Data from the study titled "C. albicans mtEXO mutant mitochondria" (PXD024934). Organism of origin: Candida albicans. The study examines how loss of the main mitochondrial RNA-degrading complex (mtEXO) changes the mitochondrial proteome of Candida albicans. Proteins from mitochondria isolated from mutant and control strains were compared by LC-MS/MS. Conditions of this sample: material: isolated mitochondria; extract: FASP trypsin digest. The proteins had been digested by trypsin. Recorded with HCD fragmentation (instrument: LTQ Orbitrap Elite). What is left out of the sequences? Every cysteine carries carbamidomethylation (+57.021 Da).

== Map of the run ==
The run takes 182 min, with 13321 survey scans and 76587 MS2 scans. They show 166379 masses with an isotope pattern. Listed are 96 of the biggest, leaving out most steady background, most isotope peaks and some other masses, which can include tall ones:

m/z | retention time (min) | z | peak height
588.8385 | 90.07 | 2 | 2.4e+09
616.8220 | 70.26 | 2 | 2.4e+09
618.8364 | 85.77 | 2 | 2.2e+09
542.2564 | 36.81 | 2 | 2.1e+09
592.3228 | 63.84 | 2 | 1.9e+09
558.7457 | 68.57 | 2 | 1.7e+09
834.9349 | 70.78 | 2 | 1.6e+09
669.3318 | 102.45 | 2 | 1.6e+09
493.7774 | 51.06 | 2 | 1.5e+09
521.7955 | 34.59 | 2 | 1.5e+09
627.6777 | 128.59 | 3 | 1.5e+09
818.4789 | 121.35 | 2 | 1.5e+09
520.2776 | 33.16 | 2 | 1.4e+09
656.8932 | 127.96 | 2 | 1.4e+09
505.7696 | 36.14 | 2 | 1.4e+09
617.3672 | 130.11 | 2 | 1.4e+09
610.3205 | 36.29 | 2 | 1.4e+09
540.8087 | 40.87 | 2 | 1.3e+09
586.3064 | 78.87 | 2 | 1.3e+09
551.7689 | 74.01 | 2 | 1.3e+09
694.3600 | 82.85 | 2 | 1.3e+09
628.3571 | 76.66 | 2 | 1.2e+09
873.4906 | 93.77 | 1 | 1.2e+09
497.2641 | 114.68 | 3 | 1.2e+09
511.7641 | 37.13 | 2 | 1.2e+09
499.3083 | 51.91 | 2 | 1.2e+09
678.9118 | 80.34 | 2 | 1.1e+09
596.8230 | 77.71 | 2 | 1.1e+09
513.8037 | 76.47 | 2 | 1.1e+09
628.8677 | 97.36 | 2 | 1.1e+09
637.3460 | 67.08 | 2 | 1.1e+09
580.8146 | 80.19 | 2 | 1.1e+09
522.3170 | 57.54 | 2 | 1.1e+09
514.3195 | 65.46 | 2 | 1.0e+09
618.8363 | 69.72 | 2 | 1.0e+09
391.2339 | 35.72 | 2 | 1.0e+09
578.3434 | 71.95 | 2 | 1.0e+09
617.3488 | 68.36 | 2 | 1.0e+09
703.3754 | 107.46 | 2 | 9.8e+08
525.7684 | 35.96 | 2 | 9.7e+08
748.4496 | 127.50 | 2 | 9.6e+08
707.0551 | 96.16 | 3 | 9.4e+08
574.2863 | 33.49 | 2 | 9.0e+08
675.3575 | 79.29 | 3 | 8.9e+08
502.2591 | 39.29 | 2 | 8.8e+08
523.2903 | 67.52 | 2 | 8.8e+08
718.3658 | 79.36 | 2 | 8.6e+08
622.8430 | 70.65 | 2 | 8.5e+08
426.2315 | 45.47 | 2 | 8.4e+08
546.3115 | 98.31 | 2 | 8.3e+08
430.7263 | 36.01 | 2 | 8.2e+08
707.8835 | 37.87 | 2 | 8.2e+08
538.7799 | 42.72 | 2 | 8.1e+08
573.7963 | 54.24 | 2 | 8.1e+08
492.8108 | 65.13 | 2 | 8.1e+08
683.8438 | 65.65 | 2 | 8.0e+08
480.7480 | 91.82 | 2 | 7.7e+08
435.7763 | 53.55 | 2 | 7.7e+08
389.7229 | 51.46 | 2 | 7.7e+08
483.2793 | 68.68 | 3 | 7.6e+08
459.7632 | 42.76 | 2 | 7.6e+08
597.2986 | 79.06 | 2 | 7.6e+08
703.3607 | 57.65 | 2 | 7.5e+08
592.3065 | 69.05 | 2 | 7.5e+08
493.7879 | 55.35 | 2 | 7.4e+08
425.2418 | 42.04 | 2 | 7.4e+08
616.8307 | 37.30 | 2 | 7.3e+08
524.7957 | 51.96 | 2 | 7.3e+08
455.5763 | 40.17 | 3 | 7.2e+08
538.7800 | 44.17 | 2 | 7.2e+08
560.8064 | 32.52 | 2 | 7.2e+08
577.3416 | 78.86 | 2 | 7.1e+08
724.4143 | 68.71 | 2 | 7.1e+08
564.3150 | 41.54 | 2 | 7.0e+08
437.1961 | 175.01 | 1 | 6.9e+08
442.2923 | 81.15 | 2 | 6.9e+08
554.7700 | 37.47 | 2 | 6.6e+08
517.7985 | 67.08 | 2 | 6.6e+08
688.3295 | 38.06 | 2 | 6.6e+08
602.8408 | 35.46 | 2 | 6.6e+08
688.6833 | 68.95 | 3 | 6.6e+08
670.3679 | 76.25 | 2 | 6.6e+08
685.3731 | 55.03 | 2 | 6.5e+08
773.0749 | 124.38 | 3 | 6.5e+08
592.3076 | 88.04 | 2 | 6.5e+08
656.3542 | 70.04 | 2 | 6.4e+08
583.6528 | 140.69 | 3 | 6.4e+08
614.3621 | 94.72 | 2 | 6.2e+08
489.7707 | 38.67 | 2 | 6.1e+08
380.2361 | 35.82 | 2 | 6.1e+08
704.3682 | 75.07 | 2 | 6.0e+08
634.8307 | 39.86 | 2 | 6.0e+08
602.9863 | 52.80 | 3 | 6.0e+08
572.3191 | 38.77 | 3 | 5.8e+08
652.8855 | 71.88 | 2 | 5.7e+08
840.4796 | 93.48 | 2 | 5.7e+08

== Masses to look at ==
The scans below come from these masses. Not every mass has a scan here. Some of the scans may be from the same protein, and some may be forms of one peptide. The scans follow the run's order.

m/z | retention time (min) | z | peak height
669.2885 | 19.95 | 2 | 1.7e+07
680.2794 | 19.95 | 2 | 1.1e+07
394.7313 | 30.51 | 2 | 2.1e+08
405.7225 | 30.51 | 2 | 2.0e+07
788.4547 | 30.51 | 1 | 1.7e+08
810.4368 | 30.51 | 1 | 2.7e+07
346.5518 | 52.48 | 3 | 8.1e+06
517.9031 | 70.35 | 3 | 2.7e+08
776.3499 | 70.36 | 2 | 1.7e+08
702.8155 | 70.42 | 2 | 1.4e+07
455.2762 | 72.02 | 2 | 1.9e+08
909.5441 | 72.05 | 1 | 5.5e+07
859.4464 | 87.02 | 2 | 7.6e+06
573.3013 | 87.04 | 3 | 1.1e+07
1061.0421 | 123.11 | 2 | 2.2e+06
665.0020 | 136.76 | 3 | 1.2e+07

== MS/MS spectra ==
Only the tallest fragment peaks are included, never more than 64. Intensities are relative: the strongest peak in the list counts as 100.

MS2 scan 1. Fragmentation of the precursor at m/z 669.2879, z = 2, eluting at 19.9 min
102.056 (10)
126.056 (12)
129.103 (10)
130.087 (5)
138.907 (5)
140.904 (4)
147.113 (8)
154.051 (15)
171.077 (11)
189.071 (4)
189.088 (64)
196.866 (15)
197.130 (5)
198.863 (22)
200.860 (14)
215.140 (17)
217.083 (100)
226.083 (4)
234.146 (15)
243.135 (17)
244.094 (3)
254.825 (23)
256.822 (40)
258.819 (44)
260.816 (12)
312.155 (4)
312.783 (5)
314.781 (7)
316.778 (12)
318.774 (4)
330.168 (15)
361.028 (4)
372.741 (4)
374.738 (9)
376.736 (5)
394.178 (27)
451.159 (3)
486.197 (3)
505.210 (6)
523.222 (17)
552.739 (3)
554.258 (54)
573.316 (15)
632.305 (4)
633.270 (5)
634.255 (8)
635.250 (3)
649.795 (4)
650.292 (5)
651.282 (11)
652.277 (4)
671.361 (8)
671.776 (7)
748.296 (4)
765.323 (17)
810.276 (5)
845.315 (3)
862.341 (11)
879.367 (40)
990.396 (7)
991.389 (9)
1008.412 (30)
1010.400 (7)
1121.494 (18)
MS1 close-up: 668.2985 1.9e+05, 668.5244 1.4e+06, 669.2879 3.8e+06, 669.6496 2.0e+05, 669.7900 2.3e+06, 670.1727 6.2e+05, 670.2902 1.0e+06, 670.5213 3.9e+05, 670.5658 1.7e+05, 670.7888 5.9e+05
Peptide call: SELENNQECSK (very high)
Protein: Adenylate kinase (ADK1, Q5A4Q1)
Fragment matches: y1 +K at 147.11, y2 +S at 234.15, y3 +C at 394.18, y4 +E at 523.22, y5 +Q at 651.28, y6 +N at 765.32, y7 +N at 879.37, y8 +E at 1008.41, y9 +L at 1121.49, b2 +SE at 217.08, b3 +L at 330.17, y1-H2O at 129.10, y1-NH3 at 130.09, y4-H2O at 505.21, y5-H2O at 633.27, y5-NH3 at 634.26, y6-NH3 at 748.30, y7-NH3 at 862.34, y8-H2O at 990.40, y8-NH3 at 991.39, y9-NH3^2+ at 552.74, b3-H2O at 312.16, a2 at 189.09, internal EL-CO at 215.14, internal EN-H2O at 226.08, internal EL at 243.14, internal EN at 244.09, internal ENNQ at 486.20, imm. E at 102.06

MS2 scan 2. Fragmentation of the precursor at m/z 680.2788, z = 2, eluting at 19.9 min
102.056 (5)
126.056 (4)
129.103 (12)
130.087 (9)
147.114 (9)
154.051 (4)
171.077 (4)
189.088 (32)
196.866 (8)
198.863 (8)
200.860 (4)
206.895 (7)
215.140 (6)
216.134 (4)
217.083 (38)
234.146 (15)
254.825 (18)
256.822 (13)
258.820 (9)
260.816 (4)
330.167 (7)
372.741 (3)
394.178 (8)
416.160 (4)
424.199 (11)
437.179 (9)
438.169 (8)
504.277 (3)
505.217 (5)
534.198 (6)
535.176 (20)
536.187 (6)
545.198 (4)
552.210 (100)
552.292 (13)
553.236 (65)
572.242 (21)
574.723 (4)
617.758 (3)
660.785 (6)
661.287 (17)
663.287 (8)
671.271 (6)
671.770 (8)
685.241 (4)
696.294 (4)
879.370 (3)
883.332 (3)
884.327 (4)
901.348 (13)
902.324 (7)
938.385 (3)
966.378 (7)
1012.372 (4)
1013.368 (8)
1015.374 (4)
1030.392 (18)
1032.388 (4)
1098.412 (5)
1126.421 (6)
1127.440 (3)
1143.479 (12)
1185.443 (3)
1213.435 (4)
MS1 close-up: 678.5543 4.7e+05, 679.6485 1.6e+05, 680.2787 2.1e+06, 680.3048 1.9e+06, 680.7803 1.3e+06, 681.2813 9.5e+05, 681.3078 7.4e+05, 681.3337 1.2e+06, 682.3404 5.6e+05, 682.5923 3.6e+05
Relative to scan 1, the neutral mass is about 21.98 Da heavier. Recurring here: scan 1's b2, b3, y1, y2 and y3. Shifted by that mass: that scan's y4 to 545.20, y7 to 901.35, y8 to 1030.39, y9 to 1143.48.
Peptide call: SELENNQECSK + a sodium ion in place of a proton (+21.982 Da) (site open) (high)
Protein: Adenylate kinase (ADK1, Q5A4Q1)
Fragment matches: y1 +K at 147.11, y2 +S at 234.15, y3 +C at 394.18, y4 +E[+21.9819] at 545.20, y7 +NNQ at 901.35, y8 +E at 1030.39, y9 +L at 1143.48, y9^2+ at 572.24, b2 +SE at 217.08, b3 +L at 330.17, b8 at 966.38, b9 +C at 1126.42, b10 +S at 1213.44, y1-H2O at 129.10, y1-NH3 at 130.09, y2-H2O at 216.13, y7-H2O at 883.33, y7-NH3 at 884.33, y8-H2O at 1012.37, y8-NH3 at 1013.37, a2 at 189.09, a8 at 938.39, a9 at 1098.41, precursor-H2O^2+ at 671.27, precursor-NH3^2+ at 671.77, imm. E at 102.06

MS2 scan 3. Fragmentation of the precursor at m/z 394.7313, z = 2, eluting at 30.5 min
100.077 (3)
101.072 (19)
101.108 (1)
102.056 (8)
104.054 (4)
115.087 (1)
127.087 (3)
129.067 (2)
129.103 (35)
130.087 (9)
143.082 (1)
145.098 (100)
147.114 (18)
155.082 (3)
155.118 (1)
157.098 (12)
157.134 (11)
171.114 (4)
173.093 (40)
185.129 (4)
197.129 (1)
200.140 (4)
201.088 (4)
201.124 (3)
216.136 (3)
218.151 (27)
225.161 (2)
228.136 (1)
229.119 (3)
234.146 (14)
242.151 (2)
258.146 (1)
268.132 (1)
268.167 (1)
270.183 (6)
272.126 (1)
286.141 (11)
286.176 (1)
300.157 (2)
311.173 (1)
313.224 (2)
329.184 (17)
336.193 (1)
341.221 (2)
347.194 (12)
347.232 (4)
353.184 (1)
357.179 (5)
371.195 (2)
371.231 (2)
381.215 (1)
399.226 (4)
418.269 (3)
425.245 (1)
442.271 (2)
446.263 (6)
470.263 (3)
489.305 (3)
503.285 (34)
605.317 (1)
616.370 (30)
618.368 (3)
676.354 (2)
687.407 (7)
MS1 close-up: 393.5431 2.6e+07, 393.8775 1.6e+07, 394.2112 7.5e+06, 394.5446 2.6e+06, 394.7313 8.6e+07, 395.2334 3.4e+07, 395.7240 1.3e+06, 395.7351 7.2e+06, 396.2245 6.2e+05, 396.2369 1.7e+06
Peptide call: TALGVEAK (very high)
Protein: Adenylate kinase (ADK1, Q5A4Q1)
Fragment matches: y1 +K at 147.11, y2 +A at 218.15, y3 +E at 347.19, y4 +V at 446.26, y5 +G at 503.29, y6 +L at 616.37, y7 +A at 687.41, b2 +TA at 173.09, b3 +L at 286.18, b5 +GV at 442.27, y1-H2O at 129.10, y1-NH3 at 130.09, y2-H2O at 200.14, y2-NH3 at 201.12, y3-H2O at 329.18, b2-H2O at 155.08, b3-H2O at 268.17, a2 at 145.10, internal GV at 157.10, internal AL-CO at 157.13, internal LG at 171.11, internal AL at 185.13, internal EA at 201.09, internal VE at 229.12, internal ALG at 242.15, internal GVE-H2O at 268.13, internal LGV at 270.18, internal GVE at 286.14, internal VEA at 300.16, internal ALGV at 341.22, internal GVEA at 357.18, internal LGVE at 399.23, imm. K at 101.11, imm. E at 102.06

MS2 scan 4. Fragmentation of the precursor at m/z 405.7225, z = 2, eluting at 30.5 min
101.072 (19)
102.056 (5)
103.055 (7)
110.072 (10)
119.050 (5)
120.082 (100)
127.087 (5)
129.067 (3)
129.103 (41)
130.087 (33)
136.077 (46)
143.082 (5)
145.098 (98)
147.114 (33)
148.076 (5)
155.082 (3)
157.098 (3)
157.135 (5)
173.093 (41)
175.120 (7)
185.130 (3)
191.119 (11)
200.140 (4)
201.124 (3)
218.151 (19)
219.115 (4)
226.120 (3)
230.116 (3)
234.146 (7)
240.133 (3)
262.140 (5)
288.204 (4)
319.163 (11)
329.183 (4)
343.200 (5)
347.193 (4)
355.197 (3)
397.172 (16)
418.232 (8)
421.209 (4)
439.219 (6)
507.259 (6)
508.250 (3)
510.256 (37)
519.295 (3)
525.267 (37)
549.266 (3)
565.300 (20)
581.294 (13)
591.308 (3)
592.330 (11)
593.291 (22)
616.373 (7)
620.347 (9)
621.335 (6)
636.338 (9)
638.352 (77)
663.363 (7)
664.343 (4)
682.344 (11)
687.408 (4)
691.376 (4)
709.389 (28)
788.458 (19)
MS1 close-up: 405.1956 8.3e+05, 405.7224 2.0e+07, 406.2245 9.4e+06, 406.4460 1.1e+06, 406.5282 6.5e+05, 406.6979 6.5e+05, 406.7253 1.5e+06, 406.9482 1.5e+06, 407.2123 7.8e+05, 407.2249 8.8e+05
Relative to scan 3, this peptide measures about 21.98 Da heavier. The peaks in common include that scan's b2, y1 and y2. Shifted by that mass: that scan's y5 to 525.27, y6 to 638.35, y7 to 709.39.
Peptide call: TALGVEAK plus a sodium ion in place of a proton (+21.982 Da), site not determined (high)
Protein: Adenylate kinase (ADK1, Q5A4Q1)
Fragment matches: y1 +K at 147.11, y2 +A at 218.15, y5 +GVE[+21.9819] at 525.27, y6 +L at 638.35, y7 +A at 709.39, y7^2+ at 355.20, b2 +TA at 173.09, b4 +LG at 343.20, b6 +VE[+21.9819] at 593.29, y1-H2O at 129.10, y1-NH3 at 130.09, y2-H2O at 200.14, y2-NH3 at 201.12, y5-H2O at 507.26, y6-H2O at 620.35, y7-H2O at 691.38, b2-H2O at 155.08, a2 at 145.10, a6 at 565.30, internal GV at 157.10, internal AL-CO at 157.14, internal AL at 185.13, internal LGVE[+21.9819] at 421.21

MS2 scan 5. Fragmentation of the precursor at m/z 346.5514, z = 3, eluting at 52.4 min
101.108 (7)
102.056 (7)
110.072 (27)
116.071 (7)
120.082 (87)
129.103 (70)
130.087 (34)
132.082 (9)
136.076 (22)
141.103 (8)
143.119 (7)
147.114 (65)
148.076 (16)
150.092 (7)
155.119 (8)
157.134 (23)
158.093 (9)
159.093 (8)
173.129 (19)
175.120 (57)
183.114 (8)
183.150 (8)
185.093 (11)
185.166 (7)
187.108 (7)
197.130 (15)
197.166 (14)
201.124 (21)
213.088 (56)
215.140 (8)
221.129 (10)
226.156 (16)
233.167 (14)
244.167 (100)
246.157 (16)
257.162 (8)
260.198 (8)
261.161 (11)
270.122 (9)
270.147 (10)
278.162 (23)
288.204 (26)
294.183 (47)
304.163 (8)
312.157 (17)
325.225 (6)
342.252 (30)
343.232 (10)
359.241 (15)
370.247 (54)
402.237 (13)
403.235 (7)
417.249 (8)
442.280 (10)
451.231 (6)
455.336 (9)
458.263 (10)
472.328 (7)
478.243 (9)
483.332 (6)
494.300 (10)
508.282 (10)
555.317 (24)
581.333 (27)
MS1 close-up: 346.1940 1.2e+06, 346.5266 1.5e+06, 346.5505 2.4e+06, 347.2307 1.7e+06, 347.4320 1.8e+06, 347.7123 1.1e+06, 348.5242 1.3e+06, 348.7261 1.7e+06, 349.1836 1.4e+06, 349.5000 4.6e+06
Peptide call: KAGIIPDVPK (very high)
Protein: Adenylate kinase (ADK1, Q5A4Q1)
Fragment matches: y1 +K at 147.11, y2 +P at 244.17, y3 +V at 343.23, y4 +D at 458.26, y5 +P at 555.32, y5^2+ at 278.16, b3 +KAG at 257.16, b4 +I at 370.25, b5 +I at 483.33, y1-H2O at 129.10, y1-NH3 at 130.09, y2-H2O at 226.16, y3-H2O at 325.23, b2-NH3 at 183.11, b3-H2O^2+ at 120.08, b5-H2O^2+ at 233.17, a1 at 101.11, a4 at 342.25, a5 at 455.34, internal PDV at 312.16

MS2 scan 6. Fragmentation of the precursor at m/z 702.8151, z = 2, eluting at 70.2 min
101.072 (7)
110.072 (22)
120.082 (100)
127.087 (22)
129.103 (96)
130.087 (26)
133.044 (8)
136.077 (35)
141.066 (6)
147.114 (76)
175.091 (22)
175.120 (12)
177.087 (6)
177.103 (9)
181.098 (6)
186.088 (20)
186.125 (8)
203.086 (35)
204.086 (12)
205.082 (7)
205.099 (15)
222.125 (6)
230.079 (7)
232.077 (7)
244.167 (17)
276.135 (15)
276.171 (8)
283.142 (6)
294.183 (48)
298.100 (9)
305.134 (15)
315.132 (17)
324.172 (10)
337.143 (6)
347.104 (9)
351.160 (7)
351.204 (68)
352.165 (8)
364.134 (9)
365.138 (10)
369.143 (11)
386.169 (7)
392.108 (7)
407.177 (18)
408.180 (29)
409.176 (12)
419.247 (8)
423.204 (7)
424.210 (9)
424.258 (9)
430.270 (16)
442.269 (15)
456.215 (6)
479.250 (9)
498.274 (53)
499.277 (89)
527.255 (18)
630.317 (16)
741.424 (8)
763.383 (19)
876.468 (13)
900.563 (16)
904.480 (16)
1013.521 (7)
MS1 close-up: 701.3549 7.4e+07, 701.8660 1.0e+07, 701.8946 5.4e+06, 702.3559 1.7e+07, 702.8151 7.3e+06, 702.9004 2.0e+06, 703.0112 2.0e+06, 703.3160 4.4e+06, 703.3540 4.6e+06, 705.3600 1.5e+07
Peptide call: CACHLATGDMLR (moderate)
Protein: Adenylate kinase (ADK1, Q5A4Q1), if the peptide is right
Fragment matches: y1 +R at 175.12, y3 +ML at 419.25, y7 at 763.38, y8 +L at 876.47, y9 +H at 1013.52, b2 +CA at 232.08, b3 +C at 392.11, a1 at 133.04, imm. H at 110.07

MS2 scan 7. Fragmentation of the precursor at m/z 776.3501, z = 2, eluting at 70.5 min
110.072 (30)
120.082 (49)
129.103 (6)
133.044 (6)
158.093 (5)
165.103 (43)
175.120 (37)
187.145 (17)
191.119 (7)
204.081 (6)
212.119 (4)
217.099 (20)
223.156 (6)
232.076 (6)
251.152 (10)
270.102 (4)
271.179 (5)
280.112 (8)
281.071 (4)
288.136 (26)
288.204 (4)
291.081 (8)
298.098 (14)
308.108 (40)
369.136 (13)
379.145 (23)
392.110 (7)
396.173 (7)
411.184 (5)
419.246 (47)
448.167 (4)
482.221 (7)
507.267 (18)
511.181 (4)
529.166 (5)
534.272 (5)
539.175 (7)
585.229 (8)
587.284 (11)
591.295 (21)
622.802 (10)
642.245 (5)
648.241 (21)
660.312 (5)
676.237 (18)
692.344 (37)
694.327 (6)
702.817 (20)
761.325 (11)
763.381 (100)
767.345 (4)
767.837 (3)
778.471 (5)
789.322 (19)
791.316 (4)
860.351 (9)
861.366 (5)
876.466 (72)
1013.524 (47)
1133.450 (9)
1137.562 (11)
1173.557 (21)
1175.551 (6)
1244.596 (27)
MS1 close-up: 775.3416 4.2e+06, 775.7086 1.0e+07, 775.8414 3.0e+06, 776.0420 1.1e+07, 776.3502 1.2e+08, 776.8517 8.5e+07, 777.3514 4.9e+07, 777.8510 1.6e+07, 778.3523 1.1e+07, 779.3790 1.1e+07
Peptide call: FCACHLATGDMLR (very high)
Protein: Adenylate kinase (ADK1, Q5A4Q1)
Fragment matches: y1 +R at 175.12, y2 +L at 288.20, y3 +M at 419.25, y4 +D at 534.27, y5 +G at 591.30, y6 +T at 692.34, y7 +A at 763.38, y8 +L at 876.47, y9 +H at 1013.52, y9^2+ at 507.27, y10 +C at 1173.56, y10^2+ at 587.28, y11 +A at 1244.60, y11^2+ at 622.80, y12^2+ +C at 702.82, b2 +FC at 308.11, b3 +A at 379.15, b4 +C at 539.18, b5 +H at 676.24, b6 +L at 789.32, b7 +A at 860.35, b10 +TGD at 1133.45, y1-NH3 at 158.09, y2-NH3 at 271.18, a2 at 280.11, a4 at 511.18, a5 at 648.24, a6 at 761.33, precursor-H2O^2+ at 767.35, precursor-NH3^2+ at 767.84, internal CA-CO at 204.08, internal HL-CO at 223.16, internal CA at 232.08, internal HL at 251.15, internal CH-CO at 270.10, internal CH at 298.10, internal ACH at 369.14, internal CAC at 392.11, internal CHL at 411.18, internal ACHL at 482.22, internal CACH at 529.17, imm. H at 110.07, imm. F at 120.08, imm. C(cam) at 133.04

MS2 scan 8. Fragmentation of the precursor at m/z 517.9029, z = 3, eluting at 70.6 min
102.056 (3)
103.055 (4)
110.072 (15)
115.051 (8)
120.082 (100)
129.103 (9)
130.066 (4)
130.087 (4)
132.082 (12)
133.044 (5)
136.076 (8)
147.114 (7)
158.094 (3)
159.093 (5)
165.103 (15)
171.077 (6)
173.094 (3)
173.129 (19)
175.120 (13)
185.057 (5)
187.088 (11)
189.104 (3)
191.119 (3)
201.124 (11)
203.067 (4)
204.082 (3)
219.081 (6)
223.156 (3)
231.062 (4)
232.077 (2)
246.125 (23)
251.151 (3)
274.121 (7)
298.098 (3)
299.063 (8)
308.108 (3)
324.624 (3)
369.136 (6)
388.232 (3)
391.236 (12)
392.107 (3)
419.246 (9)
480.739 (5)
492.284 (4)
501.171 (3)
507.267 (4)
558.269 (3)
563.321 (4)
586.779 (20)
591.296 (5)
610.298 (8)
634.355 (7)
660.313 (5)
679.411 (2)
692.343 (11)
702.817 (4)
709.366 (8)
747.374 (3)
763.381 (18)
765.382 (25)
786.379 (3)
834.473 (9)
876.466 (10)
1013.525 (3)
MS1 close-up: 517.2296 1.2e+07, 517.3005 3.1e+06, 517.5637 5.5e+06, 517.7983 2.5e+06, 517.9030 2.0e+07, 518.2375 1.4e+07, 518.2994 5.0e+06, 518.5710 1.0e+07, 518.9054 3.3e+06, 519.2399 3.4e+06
Same neutral mass as scan 7, in a different charge state and at about the same time. Recurring here: scan 7's y3, y5, y6, y7, y8, y9, y9^2+ and y12^2+.
Peptide call: FCACHLATGDMLR (very high)
Protein: Adenylate kinase (ADK1, Q5A4Q1)
Fragment matches: y1 +R at 175.12, y3 +ML at 419.25, y5 +GD at 591.30, y6 +T at 692.34, y7 +A at 763.38, y8 +L at 876.47, y9 +H at 1013.53, y9^2+ at 507.27, y12^2+ +CAC at 702.82, b2 +FC at 308.11, y1-NH3 at 158.09, internal ACH at 369.14, internal CAC at 392.11, imm. H at 110.07, imm. F at 120.08, imm. C(cam) at 133.04

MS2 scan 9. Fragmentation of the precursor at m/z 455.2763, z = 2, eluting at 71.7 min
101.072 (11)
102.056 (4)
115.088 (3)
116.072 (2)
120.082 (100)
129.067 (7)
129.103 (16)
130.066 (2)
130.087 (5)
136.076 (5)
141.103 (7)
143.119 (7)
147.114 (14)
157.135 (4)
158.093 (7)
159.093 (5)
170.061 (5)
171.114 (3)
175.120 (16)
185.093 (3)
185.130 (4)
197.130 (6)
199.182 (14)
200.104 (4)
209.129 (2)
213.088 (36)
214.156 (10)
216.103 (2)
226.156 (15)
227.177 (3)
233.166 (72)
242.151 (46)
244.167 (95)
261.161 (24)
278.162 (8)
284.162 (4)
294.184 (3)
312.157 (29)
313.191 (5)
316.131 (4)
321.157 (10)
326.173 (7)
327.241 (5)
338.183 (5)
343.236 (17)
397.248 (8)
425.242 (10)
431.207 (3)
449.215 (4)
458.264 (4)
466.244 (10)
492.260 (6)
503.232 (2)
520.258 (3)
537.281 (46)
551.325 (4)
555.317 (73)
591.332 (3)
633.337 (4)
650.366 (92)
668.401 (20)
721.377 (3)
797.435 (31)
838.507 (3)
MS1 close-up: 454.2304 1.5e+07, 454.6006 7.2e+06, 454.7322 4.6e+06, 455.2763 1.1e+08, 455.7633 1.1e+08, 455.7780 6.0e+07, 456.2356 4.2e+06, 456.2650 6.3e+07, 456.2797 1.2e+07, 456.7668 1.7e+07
Relative to scan 5, this peptide measures about 128.09 Da lighter. The peaks in common include that scan's y1, y2, y3, y4, y5 and y5^2+. Moved by the same mass: scan 5's b3 to 129.07 (b2 here), b4 to 242.15 (b3 here).
Peptide call: AGIIPDVPK (very high)
Protein: Adenylate kinase (ADK1, Q5A4Q1)
Fragment matches: y1 +K at 147.11, y2 +P at 244.17, y3 +V at 343.24, y4 +D at 458.26, y5 +P at 555.32, y5^2+ at 278.16, y6 +I at 668.40, y8 +GI at 838.51, b2 +AG at 129.07, b3 +I at 242.15, y1-H2O at 129.10, y1-NH3 at 130.09, y2-H2O at 226.16, a2 at 101.07, a3 at 214.16, internal PDV at 312.16, internal IPD at 326.17, internal IPDV at 425.24

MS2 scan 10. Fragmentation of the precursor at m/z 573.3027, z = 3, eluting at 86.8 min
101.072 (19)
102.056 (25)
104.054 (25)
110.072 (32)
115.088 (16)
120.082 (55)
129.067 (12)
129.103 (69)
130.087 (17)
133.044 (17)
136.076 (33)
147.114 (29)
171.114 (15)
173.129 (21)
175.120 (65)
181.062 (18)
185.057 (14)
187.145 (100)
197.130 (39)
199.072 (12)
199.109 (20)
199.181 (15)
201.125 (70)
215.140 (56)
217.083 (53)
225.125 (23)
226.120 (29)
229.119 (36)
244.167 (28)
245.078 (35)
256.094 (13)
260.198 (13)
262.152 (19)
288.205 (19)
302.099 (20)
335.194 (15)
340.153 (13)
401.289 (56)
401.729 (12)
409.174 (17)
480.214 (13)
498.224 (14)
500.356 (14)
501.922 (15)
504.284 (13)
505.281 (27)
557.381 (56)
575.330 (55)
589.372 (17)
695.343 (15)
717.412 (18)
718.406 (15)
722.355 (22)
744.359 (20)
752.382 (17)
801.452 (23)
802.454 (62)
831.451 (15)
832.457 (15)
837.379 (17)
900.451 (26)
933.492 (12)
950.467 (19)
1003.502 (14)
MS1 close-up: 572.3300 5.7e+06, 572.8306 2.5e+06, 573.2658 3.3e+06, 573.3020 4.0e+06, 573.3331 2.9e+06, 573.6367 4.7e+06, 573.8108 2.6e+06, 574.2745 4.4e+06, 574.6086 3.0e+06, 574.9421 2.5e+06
Peptide call: TIPQAEKLDSMLESR (very high)
Protein: Adenylate kinase (ADK1, Q5A4Q1)
Fragment matches: y1 +R at 175.12, y2 +S at 262.15, y4 +LE at 504.28, y6 +SM at 722.36, y7 +D at 837.38, y8 +L at 950.47, y13^2+ at 752.38, y13^3+ at 501.92, b2 +TI at 215.14, y12-NH3^2+ at 695.34, b2-H2O at 197.13, a2 at 187.15, imm. Q at 101.07, imm. E at 102.06, imm. M at 104.05
Apparently also in the isolation window: DEGVDFFSTK, charge 2, m/z 572.76; its peaks: y1 at 147.11, b2 at 245.08, b3 at 302.10, y3 at 335.19, y6 at 744.36, y8 at 900.45

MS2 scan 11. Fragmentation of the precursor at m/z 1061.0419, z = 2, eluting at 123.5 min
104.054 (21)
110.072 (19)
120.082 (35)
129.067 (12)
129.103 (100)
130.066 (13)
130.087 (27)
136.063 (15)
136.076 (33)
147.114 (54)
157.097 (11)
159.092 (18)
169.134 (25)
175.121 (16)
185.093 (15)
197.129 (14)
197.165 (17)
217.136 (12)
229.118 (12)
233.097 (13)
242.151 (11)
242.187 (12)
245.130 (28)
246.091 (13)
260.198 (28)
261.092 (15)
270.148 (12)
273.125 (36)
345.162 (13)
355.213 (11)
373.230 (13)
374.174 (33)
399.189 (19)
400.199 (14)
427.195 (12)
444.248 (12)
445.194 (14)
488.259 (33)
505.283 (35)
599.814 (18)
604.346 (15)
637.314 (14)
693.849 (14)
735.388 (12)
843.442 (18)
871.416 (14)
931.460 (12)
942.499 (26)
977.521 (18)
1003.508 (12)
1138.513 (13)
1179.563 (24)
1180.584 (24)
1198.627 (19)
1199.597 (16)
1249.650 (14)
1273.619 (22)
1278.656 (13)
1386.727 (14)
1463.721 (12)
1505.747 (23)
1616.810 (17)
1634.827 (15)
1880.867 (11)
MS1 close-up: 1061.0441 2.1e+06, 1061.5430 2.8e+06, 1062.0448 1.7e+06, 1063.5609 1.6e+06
Peptide call: KIMDQGGLVSDEIMVNMIK (very high)
Protein: Adenylate kinase (ADK1, Q5A4Q1)
Fragment matches: y1 +K at 147.11, y2 +I at 260.20, y4 +NM at 505.28, y5 +V at 604.35, y6 +M at 735.39, y8 +EI at 977.52, y10 +SD at 1179.56, y11 +V at 1278.66, y14 +GGL at 1505.75, b2 +KI at 242.19, b3 +M at 373.23, b4 +D at 488.26, b8 at 843.44, b9 +V at 942.50, b12 +SDE at 1273.62, b12^2+ at 637.31, b13 +I at 1386.73, b13^2+ at 693.85, b15 +MV at 1616.81, b17^2+ +NM at 931.46, y1-H2O at 129.10, y1-NH3 at 130.09, b3-H2O at 355.21, internal MVN at 345.16, internal EIM at 374.17, internal SDEI at 445.19, imm. M at 104.05

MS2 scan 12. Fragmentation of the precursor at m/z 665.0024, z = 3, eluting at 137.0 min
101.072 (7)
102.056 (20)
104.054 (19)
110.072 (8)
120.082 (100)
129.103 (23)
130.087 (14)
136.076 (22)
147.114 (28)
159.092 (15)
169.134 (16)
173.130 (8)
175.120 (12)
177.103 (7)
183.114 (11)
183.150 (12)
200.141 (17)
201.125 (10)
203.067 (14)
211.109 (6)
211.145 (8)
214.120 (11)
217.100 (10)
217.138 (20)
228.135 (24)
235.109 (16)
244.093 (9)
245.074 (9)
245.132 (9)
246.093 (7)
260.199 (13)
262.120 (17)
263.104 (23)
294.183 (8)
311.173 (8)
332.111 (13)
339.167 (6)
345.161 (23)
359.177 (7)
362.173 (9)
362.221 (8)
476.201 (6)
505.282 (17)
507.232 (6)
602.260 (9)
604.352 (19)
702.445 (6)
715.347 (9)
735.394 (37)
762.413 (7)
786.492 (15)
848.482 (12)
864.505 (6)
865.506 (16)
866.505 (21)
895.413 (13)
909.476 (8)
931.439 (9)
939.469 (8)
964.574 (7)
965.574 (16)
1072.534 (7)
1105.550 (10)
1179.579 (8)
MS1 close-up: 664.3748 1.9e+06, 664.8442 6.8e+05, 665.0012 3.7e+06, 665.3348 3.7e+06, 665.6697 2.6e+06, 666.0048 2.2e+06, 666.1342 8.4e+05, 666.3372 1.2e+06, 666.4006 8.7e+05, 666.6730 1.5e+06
Compared with scan 11, the neutral mass is about 128.08 Da lighter. Shared peaks include scan 11's y1, y2, y4, y5, y6 and y10. Moved by the same mass: scan 11's b8 to 715.35 (b7 here).
Peptide call: IMDQGGLVSDEIMVNMIK (very high)
Protein: Adenylate kinase (ADK1, Q5A4Q1)
Fragment matches: y1 +K at 147.11, y2 +I at 260.20, y4 +NM at 505.28, y5 +V at 604.35, y6 +M at 735.39, y7 +I at 848.48, y10 +SDE at 1179.58, b2 +IM at 245.13, b6 at 602.26, b7 +L at 715.35, y1-H2O at 129.10, y1-NH3 at 130.09, a2 at 217.14, internal GGL at 228.14, internal SDE at 332.11, internal MVN at 345.16, internal NMI at 359.18, internal MVNM at 476.20, imm. Q at 101.07, imm. E at 102.06, imm. M at 104.05

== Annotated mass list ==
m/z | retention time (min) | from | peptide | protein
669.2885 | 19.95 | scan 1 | SELENNQECSK | ADK1
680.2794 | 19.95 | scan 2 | SELENNQECSK with a sodium ion in place of a proton (+21.982 Da); the site is not settled | ADK1
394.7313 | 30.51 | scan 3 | TALGVEAK | ADK1
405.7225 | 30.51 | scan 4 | TALGVEAK + a sodium ion in place of a proton (+21.982 Da) (site open) | ADK1
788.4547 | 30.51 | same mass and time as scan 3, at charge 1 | TALGVEAK | ADK1
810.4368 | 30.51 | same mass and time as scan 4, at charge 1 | TALGVEAK, carrying a sodium ion in place of a proton (+21.982 Da) at an undetermined site | ADK1
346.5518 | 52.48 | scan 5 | KAGIIPDVPK | ADK1
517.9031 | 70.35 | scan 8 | FCACHLATGDMLR | ADK1
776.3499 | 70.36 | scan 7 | FCACHLATGDMLR | ADK1
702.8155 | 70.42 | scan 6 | CACHLATGDMLR (uncertain) | ADK1, if the peptide is right
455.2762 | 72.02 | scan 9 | AGIIPDVPK | ADK1
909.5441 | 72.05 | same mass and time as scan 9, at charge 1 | AGIIPDVPK | ADK1
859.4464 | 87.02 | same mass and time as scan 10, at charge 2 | TIPQAEKLDSMLESR | ADK1
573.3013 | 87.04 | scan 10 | TIPQAEKLDSMLESR | ADK1
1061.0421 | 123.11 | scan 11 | KIMDQGGLVSDEIMVNMIK | ADK1
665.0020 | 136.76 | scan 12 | IMDQGGLVSDEIMVNMIK | ADK1

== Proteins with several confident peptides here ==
- Scans 1, 2, 3, 4, 5, 7, 8, 9, 10, 11 and 12: 8 peptides of Adenylate kinase (ADK1, Q5A4Q1). These scans cover residues 23-32, 57-69, 76-113 and 123-137 of its 249 residues. Scan 6 may belong here too.